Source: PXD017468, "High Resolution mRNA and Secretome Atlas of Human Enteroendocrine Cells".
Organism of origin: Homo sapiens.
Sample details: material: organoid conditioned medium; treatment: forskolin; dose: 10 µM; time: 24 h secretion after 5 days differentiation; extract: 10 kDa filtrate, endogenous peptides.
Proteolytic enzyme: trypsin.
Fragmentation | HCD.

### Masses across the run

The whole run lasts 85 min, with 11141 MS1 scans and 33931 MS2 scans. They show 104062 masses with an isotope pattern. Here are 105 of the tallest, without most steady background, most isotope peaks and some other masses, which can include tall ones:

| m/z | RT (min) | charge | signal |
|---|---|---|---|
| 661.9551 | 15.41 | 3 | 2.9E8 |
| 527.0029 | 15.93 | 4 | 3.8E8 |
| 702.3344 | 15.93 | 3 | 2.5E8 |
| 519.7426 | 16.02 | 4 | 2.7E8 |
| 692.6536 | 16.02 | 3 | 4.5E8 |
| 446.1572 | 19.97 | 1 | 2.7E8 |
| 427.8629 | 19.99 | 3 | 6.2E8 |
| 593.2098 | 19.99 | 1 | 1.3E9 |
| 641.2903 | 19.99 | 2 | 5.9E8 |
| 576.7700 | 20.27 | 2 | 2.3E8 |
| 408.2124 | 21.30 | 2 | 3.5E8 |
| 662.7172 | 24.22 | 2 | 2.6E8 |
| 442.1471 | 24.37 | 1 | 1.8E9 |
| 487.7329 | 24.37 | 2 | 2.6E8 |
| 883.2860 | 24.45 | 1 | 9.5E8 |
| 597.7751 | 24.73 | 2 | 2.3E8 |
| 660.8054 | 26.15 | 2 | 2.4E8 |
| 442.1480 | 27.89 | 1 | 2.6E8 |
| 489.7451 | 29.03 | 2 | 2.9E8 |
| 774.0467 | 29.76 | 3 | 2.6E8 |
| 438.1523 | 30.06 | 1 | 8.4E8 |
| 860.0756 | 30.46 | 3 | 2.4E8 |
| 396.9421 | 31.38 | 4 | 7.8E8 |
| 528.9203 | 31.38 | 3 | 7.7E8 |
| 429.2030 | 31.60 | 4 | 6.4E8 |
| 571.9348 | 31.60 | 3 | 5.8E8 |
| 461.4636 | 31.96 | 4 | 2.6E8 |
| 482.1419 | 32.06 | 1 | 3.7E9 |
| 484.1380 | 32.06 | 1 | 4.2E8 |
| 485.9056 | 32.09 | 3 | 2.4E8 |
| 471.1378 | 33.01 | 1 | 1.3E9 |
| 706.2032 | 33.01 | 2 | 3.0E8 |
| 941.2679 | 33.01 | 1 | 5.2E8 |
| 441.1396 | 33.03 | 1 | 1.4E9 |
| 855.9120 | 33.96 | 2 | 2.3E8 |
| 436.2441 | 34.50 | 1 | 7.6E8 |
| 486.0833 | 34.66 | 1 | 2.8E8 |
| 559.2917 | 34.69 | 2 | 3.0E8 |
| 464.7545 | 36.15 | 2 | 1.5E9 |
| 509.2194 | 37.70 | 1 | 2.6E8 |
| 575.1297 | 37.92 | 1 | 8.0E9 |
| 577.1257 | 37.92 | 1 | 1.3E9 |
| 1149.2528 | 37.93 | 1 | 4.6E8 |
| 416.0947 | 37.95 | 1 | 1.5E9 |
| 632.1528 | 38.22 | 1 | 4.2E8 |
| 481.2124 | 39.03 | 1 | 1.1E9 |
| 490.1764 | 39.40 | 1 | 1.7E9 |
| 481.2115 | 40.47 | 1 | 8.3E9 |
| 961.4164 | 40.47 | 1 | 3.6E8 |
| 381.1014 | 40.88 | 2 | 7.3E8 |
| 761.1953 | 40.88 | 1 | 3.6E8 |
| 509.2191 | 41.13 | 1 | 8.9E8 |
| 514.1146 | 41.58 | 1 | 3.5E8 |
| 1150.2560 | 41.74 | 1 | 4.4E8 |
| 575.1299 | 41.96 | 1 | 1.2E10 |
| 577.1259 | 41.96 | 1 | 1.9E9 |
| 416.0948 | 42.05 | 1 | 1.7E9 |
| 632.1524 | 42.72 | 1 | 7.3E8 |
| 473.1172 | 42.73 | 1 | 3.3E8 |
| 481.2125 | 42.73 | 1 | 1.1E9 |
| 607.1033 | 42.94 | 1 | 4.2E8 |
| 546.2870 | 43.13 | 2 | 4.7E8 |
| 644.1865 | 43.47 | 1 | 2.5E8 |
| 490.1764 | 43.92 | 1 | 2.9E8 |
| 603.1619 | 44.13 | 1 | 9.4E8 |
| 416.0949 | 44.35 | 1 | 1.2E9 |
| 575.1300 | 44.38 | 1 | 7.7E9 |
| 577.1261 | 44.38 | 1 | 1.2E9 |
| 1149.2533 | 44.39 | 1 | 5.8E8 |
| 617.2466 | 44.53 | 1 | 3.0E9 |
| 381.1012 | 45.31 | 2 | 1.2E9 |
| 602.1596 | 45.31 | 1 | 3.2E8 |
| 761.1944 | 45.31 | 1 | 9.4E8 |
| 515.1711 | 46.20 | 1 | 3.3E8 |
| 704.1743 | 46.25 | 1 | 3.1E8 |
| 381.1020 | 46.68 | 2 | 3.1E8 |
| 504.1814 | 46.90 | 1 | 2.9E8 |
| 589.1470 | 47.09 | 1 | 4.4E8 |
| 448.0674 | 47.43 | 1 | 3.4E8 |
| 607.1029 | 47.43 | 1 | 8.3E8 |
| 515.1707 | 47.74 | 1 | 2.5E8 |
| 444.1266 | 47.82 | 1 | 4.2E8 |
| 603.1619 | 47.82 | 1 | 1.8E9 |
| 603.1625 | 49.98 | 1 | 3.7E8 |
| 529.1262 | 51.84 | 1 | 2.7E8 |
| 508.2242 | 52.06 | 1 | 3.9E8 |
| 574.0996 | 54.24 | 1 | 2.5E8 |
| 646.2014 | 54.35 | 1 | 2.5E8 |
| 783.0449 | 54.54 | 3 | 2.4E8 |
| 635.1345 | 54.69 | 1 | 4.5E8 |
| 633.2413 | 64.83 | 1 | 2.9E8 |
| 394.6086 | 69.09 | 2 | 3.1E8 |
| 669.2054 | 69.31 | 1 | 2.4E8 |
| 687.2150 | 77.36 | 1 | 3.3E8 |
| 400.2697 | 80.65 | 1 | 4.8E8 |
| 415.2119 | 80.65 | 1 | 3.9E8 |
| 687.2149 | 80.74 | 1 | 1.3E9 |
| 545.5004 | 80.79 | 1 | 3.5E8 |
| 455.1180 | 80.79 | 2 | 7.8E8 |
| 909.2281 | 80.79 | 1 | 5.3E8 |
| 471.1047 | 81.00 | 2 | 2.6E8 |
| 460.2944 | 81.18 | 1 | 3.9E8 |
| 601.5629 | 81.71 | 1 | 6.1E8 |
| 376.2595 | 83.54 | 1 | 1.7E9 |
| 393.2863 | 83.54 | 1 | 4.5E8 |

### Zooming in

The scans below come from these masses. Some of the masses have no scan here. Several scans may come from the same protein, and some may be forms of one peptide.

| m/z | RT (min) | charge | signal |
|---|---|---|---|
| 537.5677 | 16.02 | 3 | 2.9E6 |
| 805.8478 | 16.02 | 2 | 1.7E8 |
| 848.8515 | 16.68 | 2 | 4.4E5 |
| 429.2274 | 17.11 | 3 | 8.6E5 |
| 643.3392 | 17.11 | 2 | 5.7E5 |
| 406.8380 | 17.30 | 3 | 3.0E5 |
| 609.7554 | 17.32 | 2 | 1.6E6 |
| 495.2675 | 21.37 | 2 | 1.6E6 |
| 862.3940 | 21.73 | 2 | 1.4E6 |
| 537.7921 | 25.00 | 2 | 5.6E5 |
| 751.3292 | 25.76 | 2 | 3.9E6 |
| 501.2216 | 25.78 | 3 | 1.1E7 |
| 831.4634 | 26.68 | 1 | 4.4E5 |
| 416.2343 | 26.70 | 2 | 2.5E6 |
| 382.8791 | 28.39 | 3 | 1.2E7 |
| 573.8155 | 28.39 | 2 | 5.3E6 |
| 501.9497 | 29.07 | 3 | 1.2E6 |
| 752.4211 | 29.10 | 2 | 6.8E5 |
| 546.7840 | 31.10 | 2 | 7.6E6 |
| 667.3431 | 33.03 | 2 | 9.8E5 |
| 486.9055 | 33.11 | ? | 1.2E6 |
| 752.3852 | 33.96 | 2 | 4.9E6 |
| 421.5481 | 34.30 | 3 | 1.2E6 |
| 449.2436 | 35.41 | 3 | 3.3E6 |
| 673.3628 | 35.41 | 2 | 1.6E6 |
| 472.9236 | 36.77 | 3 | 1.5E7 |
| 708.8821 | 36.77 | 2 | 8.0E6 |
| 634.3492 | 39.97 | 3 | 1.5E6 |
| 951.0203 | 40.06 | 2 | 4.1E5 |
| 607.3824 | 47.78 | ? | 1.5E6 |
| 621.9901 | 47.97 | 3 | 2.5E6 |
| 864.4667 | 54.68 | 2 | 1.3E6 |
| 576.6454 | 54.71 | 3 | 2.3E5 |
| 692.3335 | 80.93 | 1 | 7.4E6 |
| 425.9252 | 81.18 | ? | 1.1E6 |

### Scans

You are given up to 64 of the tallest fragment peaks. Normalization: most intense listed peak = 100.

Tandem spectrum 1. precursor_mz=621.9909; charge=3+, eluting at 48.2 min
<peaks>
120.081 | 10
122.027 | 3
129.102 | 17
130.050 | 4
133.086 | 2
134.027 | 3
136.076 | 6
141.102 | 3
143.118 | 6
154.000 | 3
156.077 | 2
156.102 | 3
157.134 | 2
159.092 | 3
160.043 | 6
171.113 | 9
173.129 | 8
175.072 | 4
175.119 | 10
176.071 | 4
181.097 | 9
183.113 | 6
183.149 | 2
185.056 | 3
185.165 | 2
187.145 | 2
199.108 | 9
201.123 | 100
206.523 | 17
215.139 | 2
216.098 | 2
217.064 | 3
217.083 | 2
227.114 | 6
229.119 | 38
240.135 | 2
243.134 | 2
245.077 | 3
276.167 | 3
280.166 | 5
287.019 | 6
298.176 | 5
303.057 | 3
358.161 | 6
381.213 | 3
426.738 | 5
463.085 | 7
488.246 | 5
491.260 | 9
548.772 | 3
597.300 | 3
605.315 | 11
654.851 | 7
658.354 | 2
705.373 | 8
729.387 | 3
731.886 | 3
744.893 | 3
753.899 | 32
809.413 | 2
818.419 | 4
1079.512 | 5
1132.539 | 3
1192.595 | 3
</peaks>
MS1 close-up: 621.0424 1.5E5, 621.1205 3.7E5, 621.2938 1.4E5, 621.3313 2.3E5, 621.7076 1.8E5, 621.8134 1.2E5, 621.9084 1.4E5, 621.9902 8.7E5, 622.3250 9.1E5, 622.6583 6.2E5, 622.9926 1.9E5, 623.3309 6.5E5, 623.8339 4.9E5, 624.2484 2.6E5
Peak identities: 136.076 (immonium Y), 171.113 (int(PT-CO)), 175.119 (y1), 181.097 (int(PT-H2O)), 199.108 (int(PT)), 201.123 (a2), 215.139 (int(LE-CO)), 217.083 (int(DE-CO)), 229.119 (b2), 243.134 (int(LE)), 245.077 (int(DE)), 280.166 (int(PTV-H2O)), 298.176 (int(PTV)), 358.161 (b3), 426.738 (y7^2), 491.260 (y8^2), 548.772 (y9^2), 597.300 (y5), 605.315 (y10^2), 654.851 (y11^2), 705.373 (y12^2), 744.893 (y13-H2O^2), 753.899 (y13^2), 809.413 (y14-H2O^2), 818.419 (y14^2), 1079.512 (y9-NH3), 1192.595 (y10-NH3)
What it could be:
  DLEPTVIDEVRTGTYR [0.99]

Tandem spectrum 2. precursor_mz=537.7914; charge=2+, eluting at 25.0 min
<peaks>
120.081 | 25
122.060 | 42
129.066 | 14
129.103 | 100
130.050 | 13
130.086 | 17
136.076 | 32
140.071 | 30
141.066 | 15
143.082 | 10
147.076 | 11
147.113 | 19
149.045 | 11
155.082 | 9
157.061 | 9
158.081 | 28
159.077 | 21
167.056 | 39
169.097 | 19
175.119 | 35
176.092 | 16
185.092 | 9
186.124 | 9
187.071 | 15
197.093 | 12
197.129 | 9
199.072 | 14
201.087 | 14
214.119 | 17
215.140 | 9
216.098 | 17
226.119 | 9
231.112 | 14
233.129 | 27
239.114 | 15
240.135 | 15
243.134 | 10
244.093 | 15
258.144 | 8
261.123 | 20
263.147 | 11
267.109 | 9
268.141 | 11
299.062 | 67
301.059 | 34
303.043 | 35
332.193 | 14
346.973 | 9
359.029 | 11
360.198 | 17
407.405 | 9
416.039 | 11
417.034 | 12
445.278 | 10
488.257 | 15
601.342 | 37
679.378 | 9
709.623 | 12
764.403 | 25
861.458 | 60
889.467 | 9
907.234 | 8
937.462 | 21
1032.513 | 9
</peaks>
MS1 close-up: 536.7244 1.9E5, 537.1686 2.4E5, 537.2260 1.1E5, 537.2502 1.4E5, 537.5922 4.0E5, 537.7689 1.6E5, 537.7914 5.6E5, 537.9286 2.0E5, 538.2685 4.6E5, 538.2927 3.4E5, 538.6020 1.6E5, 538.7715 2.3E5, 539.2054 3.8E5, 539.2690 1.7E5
Peak identities: 136.076 (immonium Y), 175.119 (y1), 186.124 (a2), 197.093 (b2-NH3), 214.119 (b2), 360.198 (y3), 488.257 (y4), 601.342 (y5), 764.403 (y6), 861.458 (y7)
What it could be:
  VNPYLQGQR [0.99]

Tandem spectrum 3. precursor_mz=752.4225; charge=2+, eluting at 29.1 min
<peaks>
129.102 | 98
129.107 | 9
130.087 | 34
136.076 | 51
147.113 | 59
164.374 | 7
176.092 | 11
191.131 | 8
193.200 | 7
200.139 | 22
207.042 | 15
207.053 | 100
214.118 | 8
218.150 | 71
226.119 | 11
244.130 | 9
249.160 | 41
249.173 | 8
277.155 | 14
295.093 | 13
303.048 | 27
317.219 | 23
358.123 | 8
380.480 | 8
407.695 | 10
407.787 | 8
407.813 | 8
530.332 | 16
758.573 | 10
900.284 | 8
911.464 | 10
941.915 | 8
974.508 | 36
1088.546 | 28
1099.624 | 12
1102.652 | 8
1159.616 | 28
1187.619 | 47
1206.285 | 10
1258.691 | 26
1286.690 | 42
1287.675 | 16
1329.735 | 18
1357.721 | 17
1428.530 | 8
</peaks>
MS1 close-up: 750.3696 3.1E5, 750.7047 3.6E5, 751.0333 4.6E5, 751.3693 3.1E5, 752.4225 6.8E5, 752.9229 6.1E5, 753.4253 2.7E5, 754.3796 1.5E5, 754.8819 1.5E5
Peak identities: 129.102 (y1-H2O), 130.087 (y1-NH3), 136.076 (immonium Y), 147.113 (y1), 200.139 (y2-H2O), 214.118 (int(NV)), 218.150 (y2), 249.160 (a2), 277.155 (b2), 317.219 (y3), 530.332 (y5), 974.508 (b8), 1088.546 (b9), 1099.624 (y10), 1159.616 (a10), 1187.619 (b10), 1258.691 (a11), 1286.690 (b11), 1329.735 (a12), 1357.721 (b12)
What it could be:
  YLQGQRLDNVVAK [0.99]

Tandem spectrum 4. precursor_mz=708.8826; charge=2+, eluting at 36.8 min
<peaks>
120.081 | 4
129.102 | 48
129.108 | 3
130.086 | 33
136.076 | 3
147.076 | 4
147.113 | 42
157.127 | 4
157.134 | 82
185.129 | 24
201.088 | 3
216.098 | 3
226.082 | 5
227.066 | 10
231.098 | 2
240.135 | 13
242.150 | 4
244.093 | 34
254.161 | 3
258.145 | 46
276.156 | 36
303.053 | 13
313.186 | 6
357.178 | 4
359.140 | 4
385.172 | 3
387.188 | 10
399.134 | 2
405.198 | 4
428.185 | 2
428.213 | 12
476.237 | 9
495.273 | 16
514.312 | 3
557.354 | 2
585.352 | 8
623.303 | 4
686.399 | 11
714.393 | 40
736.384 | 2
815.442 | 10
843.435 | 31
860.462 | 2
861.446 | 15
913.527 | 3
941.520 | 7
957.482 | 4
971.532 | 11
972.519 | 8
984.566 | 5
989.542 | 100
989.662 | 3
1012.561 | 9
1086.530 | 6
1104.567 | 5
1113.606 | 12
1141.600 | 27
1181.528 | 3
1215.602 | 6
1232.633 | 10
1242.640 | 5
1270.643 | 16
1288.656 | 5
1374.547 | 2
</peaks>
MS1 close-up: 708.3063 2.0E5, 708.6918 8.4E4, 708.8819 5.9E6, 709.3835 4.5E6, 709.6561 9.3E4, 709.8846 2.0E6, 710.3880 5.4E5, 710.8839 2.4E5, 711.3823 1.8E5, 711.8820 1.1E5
Peak identities: 120.081 (immonium F), 129.102 (y1-H2O), 130.086 (y1-NH3), 147.113 (y1), 157.134 (a2), 185.129 (b2), 201.088 (int(AE)), 216.098 (int(QD-CO)), 242.150 (int(IQ)), 244.093 (int(QD)), 254.161 (int(PR)), 258.145 (y2-H2O), 276.156 (y2), 313.186 (b3), 357.178 (int(IQD)), 387.188 (y3-H2O), 405.198 (y3), 428.213 (b4), 476.237 (y4), 495.273 (y8^2), 514.312 (int(PRLF)), 585.352 (int(PRLFA)), 623.303 (y5), 714.393 (int(PRLFAE)), 736.384 (y6), 913.527 (a8), 941.520 (b8), 971.532 (y8-H2O), 972.519 (y8-NH3), 984.566 (a9), 989.542 (y8), 1012.561 (b9), 1104.567 (y9), 1113.606 (a10), 1141.600 (b10), 1215.602 (y10-NH3), 1232.633 (y10), 1242.640 (a11), 1270.643 (b11)
What it could be:
  AIQDPRLFAEEK [0.99]

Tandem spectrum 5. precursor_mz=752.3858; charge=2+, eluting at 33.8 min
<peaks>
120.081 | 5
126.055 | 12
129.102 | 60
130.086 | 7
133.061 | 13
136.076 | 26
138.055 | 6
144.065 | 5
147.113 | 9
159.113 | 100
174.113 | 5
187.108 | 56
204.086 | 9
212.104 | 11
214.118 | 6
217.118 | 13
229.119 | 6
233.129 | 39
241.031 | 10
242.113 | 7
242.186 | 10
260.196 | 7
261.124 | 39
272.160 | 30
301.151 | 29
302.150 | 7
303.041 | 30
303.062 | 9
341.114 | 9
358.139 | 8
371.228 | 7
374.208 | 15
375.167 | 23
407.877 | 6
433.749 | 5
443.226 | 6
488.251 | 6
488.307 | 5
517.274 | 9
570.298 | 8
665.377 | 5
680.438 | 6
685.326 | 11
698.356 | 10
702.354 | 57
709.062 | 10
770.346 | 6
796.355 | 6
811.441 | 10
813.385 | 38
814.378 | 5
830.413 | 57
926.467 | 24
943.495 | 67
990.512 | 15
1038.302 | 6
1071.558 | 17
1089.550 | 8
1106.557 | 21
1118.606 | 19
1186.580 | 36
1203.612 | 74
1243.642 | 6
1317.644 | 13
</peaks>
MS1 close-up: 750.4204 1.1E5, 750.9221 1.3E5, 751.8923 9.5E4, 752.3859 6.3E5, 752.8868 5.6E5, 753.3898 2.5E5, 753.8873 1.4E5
Peak identities: 133.061 (y1), 136.076 (immonium Y), 159.113 (a2), 187.108 (b2), 212.104 (int(NP)), 214.118 (int(VN)), 229.119 (int(LD)), 233.129 (int(PY-CO)), 261.124 (int(PY)), 301.151 (b3), 374.208 (int(PYL)), 375.167 (int(NPY)), 488.251 (int(NPYL)), 517.274 (y4), 685.326 (y6-NH3), 702.354 (y6), 813.385 (y7-NH3), 830.413 (y7), 926.467 (y8-NH3), 943.495 (y8), 1106.557 (y9), 1186.580 (y10-NH3), 1203.612 (y10), 1317.644 (y11)
What it could be:
  SVNPYLQGQRLDN [0.99]

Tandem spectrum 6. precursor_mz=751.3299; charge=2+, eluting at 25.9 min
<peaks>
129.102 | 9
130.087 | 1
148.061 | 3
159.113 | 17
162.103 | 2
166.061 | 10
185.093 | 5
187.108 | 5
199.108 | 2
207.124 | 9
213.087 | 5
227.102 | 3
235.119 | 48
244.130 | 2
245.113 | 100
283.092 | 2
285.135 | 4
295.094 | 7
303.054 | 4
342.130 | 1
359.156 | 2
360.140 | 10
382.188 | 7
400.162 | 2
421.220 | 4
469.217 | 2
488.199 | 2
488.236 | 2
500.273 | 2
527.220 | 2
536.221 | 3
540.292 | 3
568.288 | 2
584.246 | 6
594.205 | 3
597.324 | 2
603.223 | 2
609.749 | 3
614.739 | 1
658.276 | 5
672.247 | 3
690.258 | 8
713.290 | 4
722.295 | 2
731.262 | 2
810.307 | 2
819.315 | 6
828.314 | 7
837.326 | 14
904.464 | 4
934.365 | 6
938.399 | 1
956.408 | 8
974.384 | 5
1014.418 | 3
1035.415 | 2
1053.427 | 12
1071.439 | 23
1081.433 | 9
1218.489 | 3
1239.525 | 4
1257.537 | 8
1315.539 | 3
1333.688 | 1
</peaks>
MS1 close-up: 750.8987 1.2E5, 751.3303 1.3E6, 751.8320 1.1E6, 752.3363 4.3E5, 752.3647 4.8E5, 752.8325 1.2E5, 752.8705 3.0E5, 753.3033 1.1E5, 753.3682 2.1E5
Peak identities: 148.061 (y1), 159.113 (a2), 185.093 (int(DP-CO)), 187.108 (b2), 207.124 (int(PH-CO)), 213.087 (int(DP)), 227.102 (y2-H2O), 235.119 (int(PH)), 244.130 (int(DK)), 245.113 (y2), 285.135 (int(HF)), 342.130 (y3-H2O), 359.156 (int(DKD)), 360.140 (y3), 382.188 (int(PHF)), 421.220 (b4), 469.217 (int(PHFS)), 488.199 (int(DEDK)), 488.236 (y4), 540.292 (a5), 568.288 (b5), 584.246 (int(PHFSD)), 609.749 (y10^2), 658.276 (y11^2), 713.290 (int(PHFSDE)), 934.365 (y8), 1014.418 (b9), 1081.433 (y9), 1218.489 (y10), 1239.525 (b11-H2O), 1257.537 (b11), 1315.539 (y11)
What it could be:
  SVPHFSDEDKDPE [0.99]

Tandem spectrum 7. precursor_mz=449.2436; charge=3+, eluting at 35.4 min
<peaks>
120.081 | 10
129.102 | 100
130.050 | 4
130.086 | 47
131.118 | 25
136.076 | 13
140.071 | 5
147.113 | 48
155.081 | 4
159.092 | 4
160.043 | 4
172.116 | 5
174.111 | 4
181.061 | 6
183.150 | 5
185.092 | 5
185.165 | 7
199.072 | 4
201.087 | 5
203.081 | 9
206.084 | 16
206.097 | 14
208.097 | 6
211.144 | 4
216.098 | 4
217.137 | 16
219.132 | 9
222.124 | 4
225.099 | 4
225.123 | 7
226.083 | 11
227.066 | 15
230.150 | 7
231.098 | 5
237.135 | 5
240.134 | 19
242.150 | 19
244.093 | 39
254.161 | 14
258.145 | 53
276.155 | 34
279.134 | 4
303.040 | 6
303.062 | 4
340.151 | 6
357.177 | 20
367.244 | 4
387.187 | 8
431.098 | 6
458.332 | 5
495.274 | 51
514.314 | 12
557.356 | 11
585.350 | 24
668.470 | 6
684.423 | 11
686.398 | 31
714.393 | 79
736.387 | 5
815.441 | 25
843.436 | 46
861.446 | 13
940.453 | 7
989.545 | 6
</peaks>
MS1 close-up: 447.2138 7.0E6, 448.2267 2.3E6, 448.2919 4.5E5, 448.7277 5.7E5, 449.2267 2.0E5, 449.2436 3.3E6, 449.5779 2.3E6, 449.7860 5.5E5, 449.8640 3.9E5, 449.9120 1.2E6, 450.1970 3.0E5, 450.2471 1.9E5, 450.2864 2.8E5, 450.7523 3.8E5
Against scan 4, the neutral mass is about 71.04 Da lighter. Shared peaks include that scan's y1, y2, y6, y8 and y8^2. Moved by the same mass: scan 4's b3 to 242.150 (b2 here), b4 to 357.177 (b3 here).
Peak identities: 120.081 (immonium F), 129.102 (y1-H2O), 130.086 (y1-NH3), 147.113 (y1), 225.123 (b2-NH3), 242.150 (b2), 258.145 (y2-H2O), 276.155 (y2), 340.151 (b3-NH3), 357.177 (b3), 367.244 (int(PRL)), 387.187 (y3-H2O), 495.274 (y8^2), 514.314 (int(PRLF)), 585.350 (int(PRLFA)), 714.393 (int(PRLFAE)), 736.387 (y6), 989.545 (y8)
What it could be:
  IQDPRLFAEEK [0.99]

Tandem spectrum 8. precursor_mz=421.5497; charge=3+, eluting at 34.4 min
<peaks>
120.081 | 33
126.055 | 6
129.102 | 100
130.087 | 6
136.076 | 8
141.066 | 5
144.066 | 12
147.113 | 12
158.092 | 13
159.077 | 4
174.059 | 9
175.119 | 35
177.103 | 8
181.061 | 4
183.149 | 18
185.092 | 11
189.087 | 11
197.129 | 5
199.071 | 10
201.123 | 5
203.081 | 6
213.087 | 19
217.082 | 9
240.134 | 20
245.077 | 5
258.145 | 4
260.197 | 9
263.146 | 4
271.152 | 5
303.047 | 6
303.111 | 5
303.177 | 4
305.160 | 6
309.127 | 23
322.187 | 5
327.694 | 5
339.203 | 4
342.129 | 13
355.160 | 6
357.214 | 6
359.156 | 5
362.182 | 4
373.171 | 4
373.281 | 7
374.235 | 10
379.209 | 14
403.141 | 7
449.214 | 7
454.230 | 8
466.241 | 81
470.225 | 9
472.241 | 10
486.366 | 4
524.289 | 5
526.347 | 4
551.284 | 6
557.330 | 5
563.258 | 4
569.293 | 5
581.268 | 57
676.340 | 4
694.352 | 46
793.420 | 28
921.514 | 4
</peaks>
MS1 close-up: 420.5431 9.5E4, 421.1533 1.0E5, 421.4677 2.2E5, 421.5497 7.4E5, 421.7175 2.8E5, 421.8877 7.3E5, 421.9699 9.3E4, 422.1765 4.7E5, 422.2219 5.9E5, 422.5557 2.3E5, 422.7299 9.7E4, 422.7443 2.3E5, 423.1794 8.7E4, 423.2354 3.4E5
Peak identities: 120.081 (immonium F), 158.092 (y1-NH3), 175.119 (y1), 185.092 (a2), 213.087 (b2), 217.082 (int(DE-CO)), 240.134 (int(EK-H2O)), 245.077 (int(DE)), 258.145 (int(EK)), 305.160 (y2-NH3), 322.187 (y2), 339.203 (int(EKV-H2O)), 342.129 (b3), 355.160 (int(DEK-H2O)), 357.214 (int(EKV)), 362.182 (y3-NH3), 373.171 (int(DEK)), 379.209 (y3), 449.214 (y4-NH3), 466.241 (y4), 470.225 (b4), 472.241 (int(DEKV)), 551.284 (b5-H2O), 563.258 (y5-H2O), 569.293 (b5), 581.268 (y5), 676.340 (y6-H2O), 694.352 (y6), 793.420 (y7), 921.514 (y8)
What it could be:
  PDEKVLDSGFR [0.90]

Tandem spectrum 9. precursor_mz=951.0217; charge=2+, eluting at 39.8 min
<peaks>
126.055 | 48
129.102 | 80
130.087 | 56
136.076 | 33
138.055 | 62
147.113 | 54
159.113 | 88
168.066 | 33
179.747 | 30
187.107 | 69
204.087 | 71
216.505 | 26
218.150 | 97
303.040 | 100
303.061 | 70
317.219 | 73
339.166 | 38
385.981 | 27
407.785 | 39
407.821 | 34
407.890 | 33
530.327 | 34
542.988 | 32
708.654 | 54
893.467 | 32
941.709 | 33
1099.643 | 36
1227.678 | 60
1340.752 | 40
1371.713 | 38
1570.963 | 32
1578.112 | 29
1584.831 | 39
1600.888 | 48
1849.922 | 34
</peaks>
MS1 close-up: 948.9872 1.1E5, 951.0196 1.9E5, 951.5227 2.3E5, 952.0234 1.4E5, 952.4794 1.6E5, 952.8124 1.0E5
Relative to scan 3, the neutral mass is about 397.20 Da heavier. Shared peaks include scan 3's y1, y2, y3, y5 and y10. Shifted by that mass: that scan's b8 to 1371.713 (b12 here), b10 to 1584.831 (b14 here).
Peak identities: 129.102 (y1-H2O), 130.087 (y1-NH3), 136.076 (immonium Y), 147.113 (y1), 159.113 (a2), 187.107 (b2), 218.150 (y2), 317.219 (y3), 530.327 (y5), 1099.643 (y10), 1227.678 (y11), 1340.752 (y12), 1371.713 (b12), 1584.831 (b14), 1600.888 (y14)
What it could be:
  SVNPYLQGQRLDNVVAK [0.99]

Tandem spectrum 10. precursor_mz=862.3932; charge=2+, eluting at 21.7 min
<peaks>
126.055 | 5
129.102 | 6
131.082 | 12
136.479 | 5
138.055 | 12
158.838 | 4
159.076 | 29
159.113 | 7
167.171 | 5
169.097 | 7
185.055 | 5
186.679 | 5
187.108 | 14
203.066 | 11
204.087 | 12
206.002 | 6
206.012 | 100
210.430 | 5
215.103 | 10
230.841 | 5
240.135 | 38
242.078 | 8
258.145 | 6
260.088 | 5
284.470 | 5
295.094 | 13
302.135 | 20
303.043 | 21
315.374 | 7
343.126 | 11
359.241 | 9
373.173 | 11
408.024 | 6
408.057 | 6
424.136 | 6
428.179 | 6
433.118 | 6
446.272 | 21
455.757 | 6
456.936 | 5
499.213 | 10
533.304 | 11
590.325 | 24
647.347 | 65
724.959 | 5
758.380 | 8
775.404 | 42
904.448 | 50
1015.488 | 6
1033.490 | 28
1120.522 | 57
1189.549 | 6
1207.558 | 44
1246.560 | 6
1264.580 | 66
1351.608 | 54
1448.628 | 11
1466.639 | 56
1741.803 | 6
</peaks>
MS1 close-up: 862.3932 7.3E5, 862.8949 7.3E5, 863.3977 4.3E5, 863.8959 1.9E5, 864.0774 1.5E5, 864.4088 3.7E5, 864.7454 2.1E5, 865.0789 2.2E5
Peak identities: 131.082 (a2), 159.076 (b2), 159.113 (int(SV-CO)), 169.097 (int(SV-H2O)), 185.055 (int(DS-H2O)), 187.108 (int(SV)), 203.066 (int(DS)), 215.103 (int(VD)), 240.135 (b3-H2O), 242.078 (int(DSG-H2O)), 258.145 (b3), 260.088 (int(DSG)), 302.135 (int(SVD)), 359.241 (y3), 373.173 (b4), 446.272 (y4), 499.213 (b6-H2O), 533.304 (y5), 590.325 (y6), 647.347 (y7), 758.380 (y8-NH3), 775.404 (y8), 904.448 (y9), 1015.488 (y10-H2O), 1033.490 (y10), 1120.522 (y11), 1189.549 (y12-H2O), 1207.558 (y12), 1246.560 (y13-H2O), 1264.580 (y13), 1351.608 (y14), 1448.628 (y15-H2O), 1466.639 (y15)
What it could be:
  ASVDSGSSEEQGGSSRAL [0.99]

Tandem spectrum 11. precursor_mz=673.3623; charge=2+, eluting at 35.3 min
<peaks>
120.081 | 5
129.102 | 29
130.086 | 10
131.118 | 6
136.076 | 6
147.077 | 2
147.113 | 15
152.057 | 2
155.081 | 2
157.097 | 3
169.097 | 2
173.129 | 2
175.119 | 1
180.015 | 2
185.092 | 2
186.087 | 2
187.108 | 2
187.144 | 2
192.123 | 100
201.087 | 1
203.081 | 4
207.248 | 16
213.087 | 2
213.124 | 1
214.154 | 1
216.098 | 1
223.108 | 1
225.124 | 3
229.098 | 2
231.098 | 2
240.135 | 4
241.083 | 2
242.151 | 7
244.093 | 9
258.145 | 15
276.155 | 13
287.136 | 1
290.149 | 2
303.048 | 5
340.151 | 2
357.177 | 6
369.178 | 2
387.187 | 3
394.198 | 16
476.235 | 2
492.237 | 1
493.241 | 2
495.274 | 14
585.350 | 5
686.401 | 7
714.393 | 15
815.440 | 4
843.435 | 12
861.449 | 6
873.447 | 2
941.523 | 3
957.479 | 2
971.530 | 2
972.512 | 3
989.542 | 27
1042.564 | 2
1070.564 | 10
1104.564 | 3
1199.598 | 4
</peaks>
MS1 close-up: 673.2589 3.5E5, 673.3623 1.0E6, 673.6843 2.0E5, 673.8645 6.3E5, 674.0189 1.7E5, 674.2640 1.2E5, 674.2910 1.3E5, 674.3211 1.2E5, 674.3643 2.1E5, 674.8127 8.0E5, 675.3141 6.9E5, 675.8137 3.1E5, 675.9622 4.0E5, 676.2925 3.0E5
Same neutral mass as scan 7, at another charge and at about the same time. The peaks in common include that scan's b2, b3, y1, y2, y8 and y8^2.
Peak identities: 120.081 (immonium F), 129.102 (y1-H2O), 130.086 (y1-NH3), 147.113 (y1), 214.154 (a2), 225.124 (b2-NH3), 242.151 (b2), 258.145 (y2-H2O), 276.155 (y2), 340.151 (b3-NH3), 357.177 (b3), 387.187 (y3-H2O), 476.235 (y4), 495.274 (y8^2), 585.350 (int(PRLFA)), 714.393 (int(PRLFAE)), 941.523 (b8), 971.530 (y8-H2O), 972.512 (y8-NH3), 989.542 (y8), 1042.564 (a9), 1070.564 (b9), 1104.564 (y9), 1199.598 (b10)
What it could be:
  IQDPRLFAEEK [0.99]

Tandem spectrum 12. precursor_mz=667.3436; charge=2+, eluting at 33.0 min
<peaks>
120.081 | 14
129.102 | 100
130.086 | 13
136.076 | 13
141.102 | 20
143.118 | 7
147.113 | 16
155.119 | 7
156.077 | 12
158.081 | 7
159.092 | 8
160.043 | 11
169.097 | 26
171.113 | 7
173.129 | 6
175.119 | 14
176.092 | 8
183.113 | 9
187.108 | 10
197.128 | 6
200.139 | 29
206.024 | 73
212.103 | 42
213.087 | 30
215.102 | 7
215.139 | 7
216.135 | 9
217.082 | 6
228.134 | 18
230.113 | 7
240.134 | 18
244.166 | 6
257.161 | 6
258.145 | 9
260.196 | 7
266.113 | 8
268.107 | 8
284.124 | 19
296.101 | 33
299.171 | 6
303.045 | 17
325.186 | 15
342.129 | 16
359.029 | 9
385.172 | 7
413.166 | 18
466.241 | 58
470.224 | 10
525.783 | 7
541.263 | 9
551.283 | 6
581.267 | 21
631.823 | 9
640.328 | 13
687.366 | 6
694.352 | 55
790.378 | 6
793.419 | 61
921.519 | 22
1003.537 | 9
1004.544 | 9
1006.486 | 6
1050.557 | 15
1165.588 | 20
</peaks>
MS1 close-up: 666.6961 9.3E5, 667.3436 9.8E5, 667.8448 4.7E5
Relative to scan 8, the neutral mass is about 71.05 Da heavier. Shared peaks include that scan's y1, y4, y5, y6, y7 and y8. Moved by the same mass: that scan's b2 to 284.124 (b3 here), b3 to 413.166 (b4 here), b4 to 541.263 (b5 here), b5 to 640.328 (b6 here).
Peak identities: 120.081 (immonium F), 141.102 (a2), 169.097 (b2), 175.119 (y1), 266.113 (b3-H2O), 284.124 (b3), 342.129 (int(PDE)), 385.172 (a4), 413.166 (b4), 466.241 (y4), 470.224 (int(PDEK)), 525.783 (y9^2), 541.263 (b5), 581.267 (y5), 631.823 (y11^2), 640.328 (b6), 694.352 (y6), 793.419 (y7), 921.519 (y8), 1050.557 (y9), 1165.588 (y10)
What it could be:
  APDEKVLDSGFR [0.99]

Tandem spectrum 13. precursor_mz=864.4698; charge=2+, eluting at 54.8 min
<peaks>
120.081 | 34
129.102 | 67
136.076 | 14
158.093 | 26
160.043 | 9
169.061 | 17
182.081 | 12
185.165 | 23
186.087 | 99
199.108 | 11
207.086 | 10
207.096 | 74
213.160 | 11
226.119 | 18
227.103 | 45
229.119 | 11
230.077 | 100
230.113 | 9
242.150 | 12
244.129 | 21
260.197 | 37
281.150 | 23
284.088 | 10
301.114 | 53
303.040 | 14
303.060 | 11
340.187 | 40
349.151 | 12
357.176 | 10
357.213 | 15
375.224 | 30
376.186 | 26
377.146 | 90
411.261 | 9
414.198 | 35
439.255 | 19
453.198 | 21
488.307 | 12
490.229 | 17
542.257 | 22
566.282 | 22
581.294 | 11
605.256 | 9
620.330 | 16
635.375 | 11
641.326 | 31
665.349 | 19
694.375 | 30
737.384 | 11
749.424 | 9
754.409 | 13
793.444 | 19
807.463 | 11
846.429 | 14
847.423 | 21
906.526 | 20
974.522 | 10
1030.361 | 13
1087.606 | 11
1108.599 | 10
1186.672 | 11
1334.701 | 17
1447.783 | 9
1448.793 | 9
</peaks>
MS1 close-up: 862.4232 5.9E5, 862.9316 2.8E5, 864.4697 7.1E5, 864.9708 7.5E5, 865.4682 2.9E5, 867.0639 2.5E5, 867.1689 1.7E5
Peak identities: 136.076 (immonium Y), 158.093 (a2), 169.061 (b2-NH3), 182.081 (y1), 186.087 (b2), 281.150 (y2), 284.088 (b3-NH3), 301.114 (b3), 340.187 (int(PEL)), 357.176 (int(DLQ)), 414.198 (b4), 439.255 (int(PELV)), 453.198 (int(PEPE)), 542.257 (b5), 566.282 (int(PEPEL)), 620.330 (y5), 641.326 (b6), 665.349 (int(PEPELV)), 737.384 (b7-NH3), 754.409 (b7), 846.429 (y7), 974.522 (y8), 1087.606 (y9), 1108.599 (b10), 1186.672 (y10), 1334.701 (b12), 1447.783 (b13), 1448.793 (b13+i)
What it could be:
  NADLQVLKPEPELVY [0.99]

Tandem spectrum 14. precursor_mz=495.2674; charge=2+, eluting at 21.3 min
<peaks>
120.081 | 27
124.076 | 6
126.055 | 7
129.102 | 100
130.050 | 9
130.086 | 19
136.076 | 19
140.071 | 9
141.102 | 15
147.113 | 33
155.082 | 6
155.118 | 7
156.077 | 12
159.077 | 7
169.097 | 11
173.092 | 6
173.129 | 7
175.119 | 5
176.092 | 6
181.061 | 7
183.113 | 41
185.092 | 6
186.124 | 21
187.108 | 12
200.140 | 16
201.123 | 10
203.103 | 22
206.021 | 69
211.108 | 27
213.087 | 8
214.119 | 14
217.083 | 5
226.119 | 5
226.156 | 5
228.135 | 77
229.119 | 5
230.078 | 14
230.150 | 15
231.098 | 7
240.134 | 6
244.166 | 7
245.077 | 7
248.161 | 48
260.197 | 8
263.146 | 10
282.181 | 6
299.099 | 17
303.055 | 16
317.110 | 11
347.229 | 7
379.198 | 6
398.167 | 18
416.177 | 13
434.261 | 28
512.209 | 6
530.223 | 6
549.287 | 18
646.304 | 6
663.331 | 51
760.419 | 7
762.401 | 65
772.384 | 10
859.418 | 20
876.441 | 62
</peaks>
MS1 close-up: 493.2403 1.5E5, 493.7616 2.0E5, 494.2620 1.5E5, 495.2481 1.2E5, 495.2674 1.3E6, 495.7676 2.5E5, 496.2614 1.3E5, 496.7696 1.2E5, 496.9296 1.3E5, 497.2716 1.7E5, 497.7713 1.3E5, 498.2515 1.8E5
Peak identities: 129.102 (y1-H2O), 130.086 (y1-NH3), 147.113 (y1), 169.097 (int(SV-H2O)), 173.129 (int(VT-CO)), 183.113 (int(VT-H2O)), 186.124 (int(NV-CO)), 187.108 (int(SV)), 200.140 (a2), 201.123 (int(VT)), 211.108 (b2-NH3), 214.119 (int(NV)), 228.135 (b2), 230.078 (int(ND)), 230.150 (y2-H2O), 248.161 (y2), 299.099 (int(NDS-H2O)), 317.110 (int(NDS)), 347.229 (y3), 416.177 (int(VNDS)), 434.261 (y4), 549.287 (y5), 646.304 (y6-NH3), 663.331 (y6), 762.401 (y7), 859.418 (y8-NH3), 876.441 (y8)
What it could be:
  INVNDSVTK [0.99]

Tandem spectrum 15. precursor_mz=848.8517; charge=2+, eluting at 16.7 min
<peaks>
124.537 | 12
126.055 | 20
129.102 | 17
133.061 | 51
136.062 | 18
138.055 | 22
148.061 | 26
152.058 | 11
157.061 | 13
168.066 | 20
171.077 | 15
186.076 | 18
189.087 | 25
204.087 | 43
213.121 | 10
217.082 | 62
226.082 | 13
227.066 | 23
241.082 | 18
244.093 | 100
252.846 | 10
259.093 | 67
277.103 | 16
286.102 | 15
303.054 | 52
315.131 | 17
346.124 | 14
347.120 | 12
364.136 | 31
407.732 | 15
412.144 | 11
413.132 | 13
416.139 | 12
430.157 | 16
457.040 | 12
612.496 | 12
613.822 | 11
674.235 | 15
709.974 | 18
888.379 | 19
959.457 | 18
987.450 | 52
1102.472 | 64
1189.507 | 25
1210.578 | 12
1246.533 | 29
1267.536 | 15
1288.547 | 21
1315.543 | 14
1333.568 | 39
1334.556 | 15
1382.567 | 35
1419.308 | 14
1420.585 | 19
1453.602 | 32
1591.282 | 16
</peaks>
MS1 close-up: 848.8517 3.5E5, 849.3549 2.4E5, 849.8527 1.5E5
Peak identities: 148.061 (y1), 189.087 (int(SE-CO)), 217.082 (int(SE)), 226.082 (b2-H2O), 227.066 (b2-NH3), 244.093 (b2), 259.093 (y2-H2O), 277.103 (y2), 315.131 (b3), 346.124 (y3-H2O), 347.120 (int(DSGS)), 364.136 (y3), 412.144 (b4-H2O), 413.132 (b4-NH3), 430.157 (b4), 888.379 (b9), 959.457 (a10), 987.450 (b10), 1102.472 (b11), 1189.507 (b12), 1246.533 (b13), 1267.536 (y13), 1315.543 (b14-H2O), 1333.568 (b14), 1382.567 (y14), 1420.585 (b15), 1453.602 (y15)
What it could be:
  DQADGSRASVDSGSSEE [0.99]

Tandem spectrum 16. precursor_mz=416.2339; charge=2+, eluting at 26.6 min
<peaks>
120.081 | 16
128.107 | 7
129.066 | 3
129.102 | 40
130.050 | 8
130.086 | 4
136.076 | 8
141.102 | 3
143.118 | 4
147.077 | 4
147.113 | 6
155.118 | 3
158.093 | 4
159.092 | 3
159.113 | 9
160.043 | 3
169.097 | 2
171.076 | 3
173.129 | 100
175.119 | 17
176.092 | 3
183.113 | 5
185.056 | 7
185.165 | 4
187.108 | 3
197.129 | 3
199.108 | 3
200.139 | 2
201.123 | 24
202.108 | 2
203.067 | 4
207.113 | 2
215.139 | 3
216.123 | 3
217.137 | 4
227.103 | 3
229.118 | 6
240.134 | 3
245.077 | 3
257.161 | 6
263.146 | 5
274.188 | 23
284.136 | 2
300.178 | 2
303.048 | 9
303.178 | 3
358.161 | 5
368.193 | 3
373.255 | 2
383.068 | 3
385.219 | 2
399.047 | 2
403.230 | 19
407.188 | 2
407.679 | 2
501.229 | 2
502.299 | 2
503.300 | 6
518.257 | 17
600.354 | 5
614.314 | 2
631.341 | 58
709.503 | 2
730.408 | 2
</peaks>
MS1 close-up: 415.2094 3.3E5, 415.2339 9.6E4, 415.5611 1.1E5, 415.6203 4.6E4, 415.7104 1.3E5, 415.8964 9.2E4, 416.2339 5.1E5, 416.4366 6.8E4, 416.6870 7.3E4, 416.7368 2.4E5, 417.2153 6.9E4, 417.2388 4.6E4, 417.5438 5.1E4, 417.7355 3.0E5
Peak identities: 158.093 (y1-NH3), 173.129 (a2), 175.119 (y1), 183.113 (b2-H2O), 201.123 (b2), 229.118 (int(ID)), 245.077 (int(DE)), 257.161 (y2-NH3), 274.188 (y2), 358.161 (int(IDE)), 385.219 (y3-H2O), 403.230 (y3), 501.229 (y4-NH3), 518.257 (y4), 614.314 (y5-NH3), 631.341 (y5), 730.408 (y6)
What it could be:
  TVIDEVR [0.99]

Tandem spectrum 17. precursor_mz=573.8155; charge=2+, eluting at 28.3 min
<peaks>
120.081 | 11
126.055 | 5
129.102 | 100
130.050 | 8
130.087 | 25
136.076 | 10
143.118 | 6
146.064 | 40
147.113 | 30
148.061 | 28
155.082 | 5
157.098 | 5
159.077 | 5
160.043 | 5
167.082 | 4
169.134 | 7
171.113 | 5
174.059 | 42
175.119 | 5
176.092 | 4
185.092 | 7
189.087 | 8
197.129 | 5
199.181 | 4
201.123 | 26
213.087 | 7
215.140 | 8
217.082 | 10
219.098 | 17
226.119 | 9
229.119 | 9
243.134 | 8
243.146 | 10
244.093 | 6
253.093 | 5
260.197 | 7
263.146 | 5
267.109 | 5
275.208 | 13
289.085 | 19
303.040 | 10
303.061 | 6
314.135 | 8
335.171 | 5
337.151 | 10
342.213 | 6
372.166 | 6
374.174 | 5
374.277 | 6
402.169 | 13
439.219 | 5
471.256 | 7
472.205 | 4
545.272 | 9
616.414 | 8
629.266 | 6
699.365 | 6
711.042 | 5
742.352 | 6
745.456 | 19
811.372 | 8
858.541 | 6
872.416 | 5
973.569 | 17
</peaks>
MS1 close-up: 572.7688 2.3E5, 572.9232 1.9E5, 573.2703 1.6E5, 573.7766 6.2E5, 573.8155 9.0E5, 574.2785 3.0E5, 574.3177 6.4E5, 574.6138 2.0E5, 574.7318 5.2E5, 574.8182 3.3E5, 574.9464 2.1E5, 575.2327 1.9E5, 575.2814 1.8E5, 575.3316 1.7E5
Peak identities: 129.102 (y1-H2O), 130.087 (y1-NH3), 146.064 (a1), 147.113 (y1), 174.059 (b1), 275.208 (y2), 289.085 (b2), 342.213 (int(NKV)), 374.174 (a3), 374.277 (y3), 402.169 (b3), 471.256 (int(ENKV)), 472.205 (int(DLEN)), 616.414 (y5), 745.456 (y6), 858.541 (y7), 872.416 (b7), 973.569 (y8)
What it could be:
  [Acetyl]-MDLENKVKK [0.99]

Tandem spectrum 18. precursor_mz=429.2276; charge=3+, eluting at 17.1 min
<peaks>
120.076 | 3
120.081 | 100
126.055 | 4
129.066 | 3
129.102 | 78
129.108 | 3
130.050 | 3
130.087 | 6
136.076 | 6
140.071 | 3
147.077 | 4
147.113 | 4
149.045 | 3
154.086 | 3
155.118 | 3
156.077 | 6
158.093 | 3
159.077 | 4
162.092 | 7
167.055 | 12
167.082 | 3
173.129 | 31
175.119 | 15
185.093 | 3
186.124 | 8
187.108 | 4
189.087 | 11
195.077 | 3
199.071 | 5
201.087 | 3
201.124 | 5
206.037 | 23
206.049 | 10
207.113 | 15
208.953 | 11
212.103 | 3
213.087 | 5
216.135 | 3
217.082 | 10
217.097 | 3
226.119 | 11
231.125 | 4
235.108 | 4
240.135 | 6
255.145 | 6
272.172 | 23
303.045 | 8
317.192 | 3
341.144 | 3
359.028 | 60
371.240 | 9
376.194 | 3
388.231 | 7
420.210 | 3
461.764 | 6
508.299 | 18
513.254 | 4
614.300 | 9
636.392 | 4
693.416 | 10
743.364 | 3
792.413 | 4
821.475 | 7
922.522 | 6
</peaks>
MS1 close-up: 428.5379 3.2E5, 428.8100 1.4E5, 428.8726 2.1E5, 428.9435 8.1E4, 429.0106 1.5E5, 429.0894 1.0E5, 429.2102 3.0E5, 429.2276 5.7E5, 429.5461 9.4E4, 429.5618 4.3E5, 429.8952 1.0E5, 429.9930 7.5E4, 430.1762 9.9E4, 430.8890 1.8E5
Peak identities: 120.081 (immonium F), 158.093 (y1-NH3), 175.119 (y1), 186.124 (y3^2), 207.113 (a2), 217.097 (b2-H2O), 235.108 (b2), 255.145 (y2-NH3), 272.172 (y2), 371.240 (y3), 461.764 (y9^2), 508.299 (y4), 636.392 (y5), 693.416 (y6), 821.475 (y8), 922.522 (y9)
What it could be:
  FSETGAGKHVPR [0.99]

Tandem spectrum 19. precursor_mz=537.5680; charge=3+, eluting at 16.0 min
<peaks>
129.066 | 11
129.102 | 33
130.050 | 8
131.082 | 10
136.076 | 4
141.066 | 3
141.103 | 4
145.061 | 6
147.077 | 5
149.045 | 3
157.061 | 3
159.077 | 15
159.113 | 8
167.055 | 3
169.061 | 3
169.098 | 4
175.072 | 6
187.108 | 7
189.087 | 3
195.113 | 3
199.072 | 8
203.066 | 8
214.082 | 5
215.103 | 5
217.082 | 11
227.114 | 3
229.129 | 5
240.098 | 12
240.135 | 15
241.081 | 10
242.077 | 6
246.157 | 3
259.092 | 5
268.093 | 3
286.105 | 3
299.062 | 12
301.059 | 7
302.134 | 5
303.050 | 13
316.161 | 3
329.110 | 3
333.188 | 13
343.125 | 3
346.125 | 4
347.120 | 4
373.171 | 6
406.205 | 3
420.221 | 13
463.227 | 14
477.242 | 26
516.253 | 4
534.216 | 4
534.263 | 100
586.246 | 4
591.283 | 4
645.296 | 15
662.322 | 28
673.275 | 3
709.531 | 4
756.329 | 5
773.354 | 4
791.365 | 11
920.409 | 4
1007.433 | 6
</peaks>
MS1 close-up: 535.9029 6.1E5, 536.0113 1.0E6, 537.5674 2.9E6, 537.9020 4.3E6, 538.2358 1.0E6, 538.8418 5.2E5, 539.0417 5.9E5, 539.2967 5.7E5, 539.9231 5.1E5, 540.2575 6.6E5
Compared with scan 10, the neutral mass is about 113.09 Da lighter. Shared peaks include that scan's b2 and b4. Shifted by that mass: scan 10's y3 to 246.157 (y2 here), y4 to 333.188 (y3 here), y5 to 420.221 (y4 here), y6 to 477.242 (y5 here), y7 to 534.263 (y6 here).
Peak identities: 131.082 (a2), 141.066 (b2-H2O), 145.061 (int(SG)), 147.077 (int(SS-CO)), 157.061 (int(SS-H2O)), 159.077 (b2), 159.113 (int(SV-CO)), 169.098 (int(SV-H2O)), 175.072 (int(SS)), 187.108 (int(SV)), 189.087 (int(SE-CO)), 199.072 (int(SE-H2O)), 203.066 (int(DS)), 215.103 (int(VD)), 217.082 (int(SE)), 229.129 (y2-NH3), 240.135 (b3-H2O), 241.081 (int(EE-H2O)), 246.157 (y2), 259.092 (int(EE)), 302.134 (int(SVD)), 316.161 (y3-NH3), 333.188 (y3), 346.125 (int(SEE)), 347.120 (int(DSGS)), 373.171 (b4), 420.221 (y4), 477.242 (y5), 516.253 (y6-H2O), 534.263 (y6), 586.246 (b7-H2O), 645.296 (y7-NH3), 662.322 (y7), 673.275 (b8-H2O), 773.354 (y8-H2O), 791.365 (y8), 920.409 (y9), 1007.433 (y10)
What it could be:
  ASVDSGSSEEQGGSSRA [0.99]

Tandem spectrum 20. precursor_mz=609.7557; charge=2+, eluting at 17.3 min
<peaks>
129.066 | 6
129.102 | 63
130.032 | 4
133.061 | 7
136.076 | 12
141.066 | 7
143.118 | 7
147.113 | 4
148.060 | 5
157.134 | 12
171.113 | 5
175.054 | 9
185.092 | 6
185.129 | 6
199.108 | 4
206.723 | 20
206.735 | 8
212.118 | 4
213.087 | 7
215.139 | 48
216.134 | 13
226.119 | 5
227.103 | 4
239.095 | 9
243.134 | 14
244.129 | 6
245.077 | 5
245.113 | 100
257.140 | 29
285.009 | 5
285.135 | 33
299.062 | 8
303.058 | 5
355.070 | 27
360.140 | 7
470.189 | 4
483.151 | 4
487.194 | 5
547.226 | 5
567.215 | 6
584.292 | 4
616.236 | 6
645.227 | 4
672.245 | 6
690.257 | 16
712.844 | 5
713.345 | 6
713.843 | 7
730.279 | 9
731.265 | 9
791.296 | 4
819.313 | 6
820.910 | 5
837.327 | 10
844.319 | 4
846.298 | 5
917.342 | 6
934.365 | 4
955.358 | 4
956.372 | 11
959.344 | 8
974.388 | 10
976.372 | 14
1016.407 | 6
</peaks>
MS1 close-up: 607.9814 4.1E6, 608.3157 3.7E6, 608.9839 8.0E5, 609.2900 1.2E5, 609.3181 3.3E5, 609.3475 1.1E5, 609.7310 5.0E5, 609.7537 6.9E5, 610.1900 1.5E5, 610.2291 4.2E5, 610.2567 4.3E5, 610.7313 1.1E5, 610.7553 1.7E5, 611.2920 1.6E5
Against scan 6, the neutral mass is about 283.15 Da lighter. Recurring here: scan 6's y1, y2, y3 and y8. Moved by the same mass: scan 6's b5 to 285.135 (b2 here), b9 to 731.265 (b6 here), b11 to 974.388 (b8 here).
Peak identities: 148.060 (y1), 227.103 (y2-H2O), 245.113 (y2), 257.140 (a2), 285.135 (b2), 360.140 (y3), 487.194 (b4), 616.236 (b5), 731.265 (b6), 917.342 (y8-NH3), 934.365 (y8), 956.372 (b8-H2O), 974.388 (b8)
What it could be:
  HFSDEDKDPE [0.90]

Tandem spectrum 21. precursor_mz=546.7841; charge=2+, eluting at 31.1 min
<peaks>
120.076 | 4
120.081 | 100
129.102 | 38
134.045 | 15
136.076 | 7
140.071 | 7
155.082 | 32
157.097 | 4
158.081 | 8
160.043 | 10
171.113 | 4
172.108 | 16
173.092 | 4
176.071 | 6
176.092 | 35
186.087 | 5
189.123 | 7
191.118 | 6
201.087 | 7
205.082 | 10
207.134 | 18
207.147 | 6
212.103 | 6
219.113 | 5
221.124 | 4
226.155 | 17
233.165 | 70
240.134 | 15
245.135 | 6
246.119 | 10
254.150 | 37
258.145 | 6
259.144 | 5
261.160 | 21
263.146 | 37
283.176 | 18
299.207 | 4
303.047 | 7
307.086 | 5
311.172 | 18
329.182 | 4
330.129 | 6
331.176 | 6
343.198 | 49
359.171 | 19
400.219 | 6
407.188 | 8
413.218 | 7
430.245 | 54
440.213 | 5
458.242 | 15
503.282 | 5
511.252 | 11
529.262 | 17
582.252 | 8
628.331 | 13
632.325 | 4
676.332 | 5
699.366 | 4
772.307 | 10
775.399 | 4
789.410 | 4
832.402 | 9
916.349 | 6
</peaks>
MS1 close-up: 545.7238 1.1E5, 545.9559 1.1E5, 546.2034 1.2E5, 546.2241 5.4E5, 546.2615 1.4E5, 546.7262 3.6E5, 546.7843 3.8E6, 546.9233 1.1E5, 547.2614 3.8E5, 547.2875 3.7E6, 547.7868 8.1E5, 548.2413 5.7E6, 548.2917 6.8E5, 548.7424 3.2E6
Peak identities: 120.081 (immonium F), 134.045 (y1), 205.082 (y2), 233.165 (a2), 261.160 (b2), 299.207 (int(KAV)), 311.172 (int(EKA-H2O)), 329.182 (int(EKA)), 330.129 (int(AEE)), 503.282 (y5), 632.325 (y6), 789.410 (b7), 832.402 (y8)
What it could be:
  LFAEEKAVAD [0.65]

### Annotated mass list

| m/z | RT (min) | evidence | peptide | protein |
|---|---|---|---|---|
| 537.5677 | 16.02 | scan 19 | ASVDSGSSEEQGGSSRA | PIGR |
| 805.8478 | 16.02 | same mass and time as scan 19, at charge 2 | ASVDSGSSEEQGGSSRA | PIGR |
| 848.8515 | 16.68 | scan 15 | DQADGSRASVDSGSSEE | PIGR |
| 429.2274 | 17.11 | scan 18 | FSETGAGKHVPR | TUBA1A (or a close relative) |
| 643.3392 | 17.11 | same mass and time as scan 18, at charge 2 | FSETGAGKHVPR | TUBA1A (or a close relative) |
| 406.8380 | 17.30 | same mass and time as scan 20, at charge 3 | HFSDEDKDPE | SCG5 |
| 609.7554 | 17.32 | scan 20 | HFSDEDKDPE | SCG5 |
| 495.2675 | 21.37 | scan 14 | INVNDSVTK | AHCY |
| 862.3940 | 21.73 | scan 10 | ASVDSGSSEEQGGSSRAL | PIGR |
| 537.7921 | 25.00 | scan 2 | VNPYLQGQR | SCG5 |
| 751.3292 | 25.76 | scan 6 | SVPHFSDEDKDPE | SCG5 |
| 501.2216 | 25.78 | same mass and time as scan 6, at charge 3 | SVPHFSDEDKDPE | SCG5 |
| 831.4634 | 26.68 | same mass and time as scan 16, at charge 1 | TVIDEVR | TUBA1A (or a close relative) |
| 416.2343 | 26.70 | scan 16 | TVIDEVR | TUBA1A (or a close relative) |
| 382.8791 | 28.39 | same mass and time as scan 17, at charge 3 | [Acetyl]-MDLENKVKK | TES |
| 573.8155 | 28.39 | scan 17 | [Acetyl]-MDLENKVKK | TES |
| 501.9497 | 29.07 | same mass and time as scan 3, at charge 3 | YLQGQRLDNVVAK | SCG5 |
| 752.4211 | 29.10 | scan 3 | YLQGQRLDNVVAK | SCG5 |
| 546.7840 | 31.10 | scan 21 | LFAEEKAVAD (uncertain) | PIGR, if the peptide is right |
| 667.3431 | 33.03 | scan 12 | APDEKVLDSGFR | PIGR |
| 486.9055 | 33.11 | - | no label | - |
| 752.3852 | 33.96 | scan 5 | SVNPYLQGQRLDN | SCG5 |
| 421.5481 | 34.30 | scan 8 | PDEKVLDSGFR | PIGR |
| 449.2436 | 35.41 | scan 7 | IQDPRLFAEEK | PIGR |
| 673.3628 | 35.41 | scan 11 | IQDPRLFAEEK | PIGR |
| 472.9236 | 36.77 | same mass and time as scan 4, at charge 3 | AIQDPRLFAEEK | PIGR |
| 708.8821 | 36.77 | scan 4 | AIQDPRLFAEEK | PIGR |
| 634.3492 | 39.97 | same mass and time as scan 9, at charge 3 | SVNPYLQGQRLDNVVAK | SCG5 |
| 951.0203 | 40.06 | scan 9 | SVNPYLQGQRLDNVVAK | SCG5 |
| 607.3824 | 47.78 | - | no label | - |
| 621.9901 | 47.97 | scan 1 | DLEPTVIDEVRTGTYR | TUBA1A (or a close relative) |
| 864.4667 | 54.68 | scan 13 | NADLQVLKPEPELVY | PIGR |
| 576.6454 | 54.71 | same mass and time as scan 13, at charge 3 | NADLQVLKPEPELVY | PIGR |
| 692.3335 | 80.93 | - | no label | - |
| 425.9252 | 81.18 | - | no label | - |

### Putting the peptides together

- Scans 1, 16 and 18: 3 peptides of Tubulin alpha-1A chain (TUBA1A, Q71U36). These scans cover residues 53-64 and 69-84 of its 451 residues. Each could also come from a close relative.
- Scans 2, 3, 5, 6, 9 and 20: 6 peptides of Neuroendocrine protein 7B2 (SCG5, P05408). These scans cover residues 182-198 and 200-212 of its 212 residues.
- Scans 4, 7, 8, 10, 11, 12, 13, 15 and 19: 8 peptides of Polymeric immunoglobulin receptor (PIGR, P01833). These scans cover residues 232-246, 581-592, 598-609 and 616-640 of its 764 residues. Scan 21 may belong here too.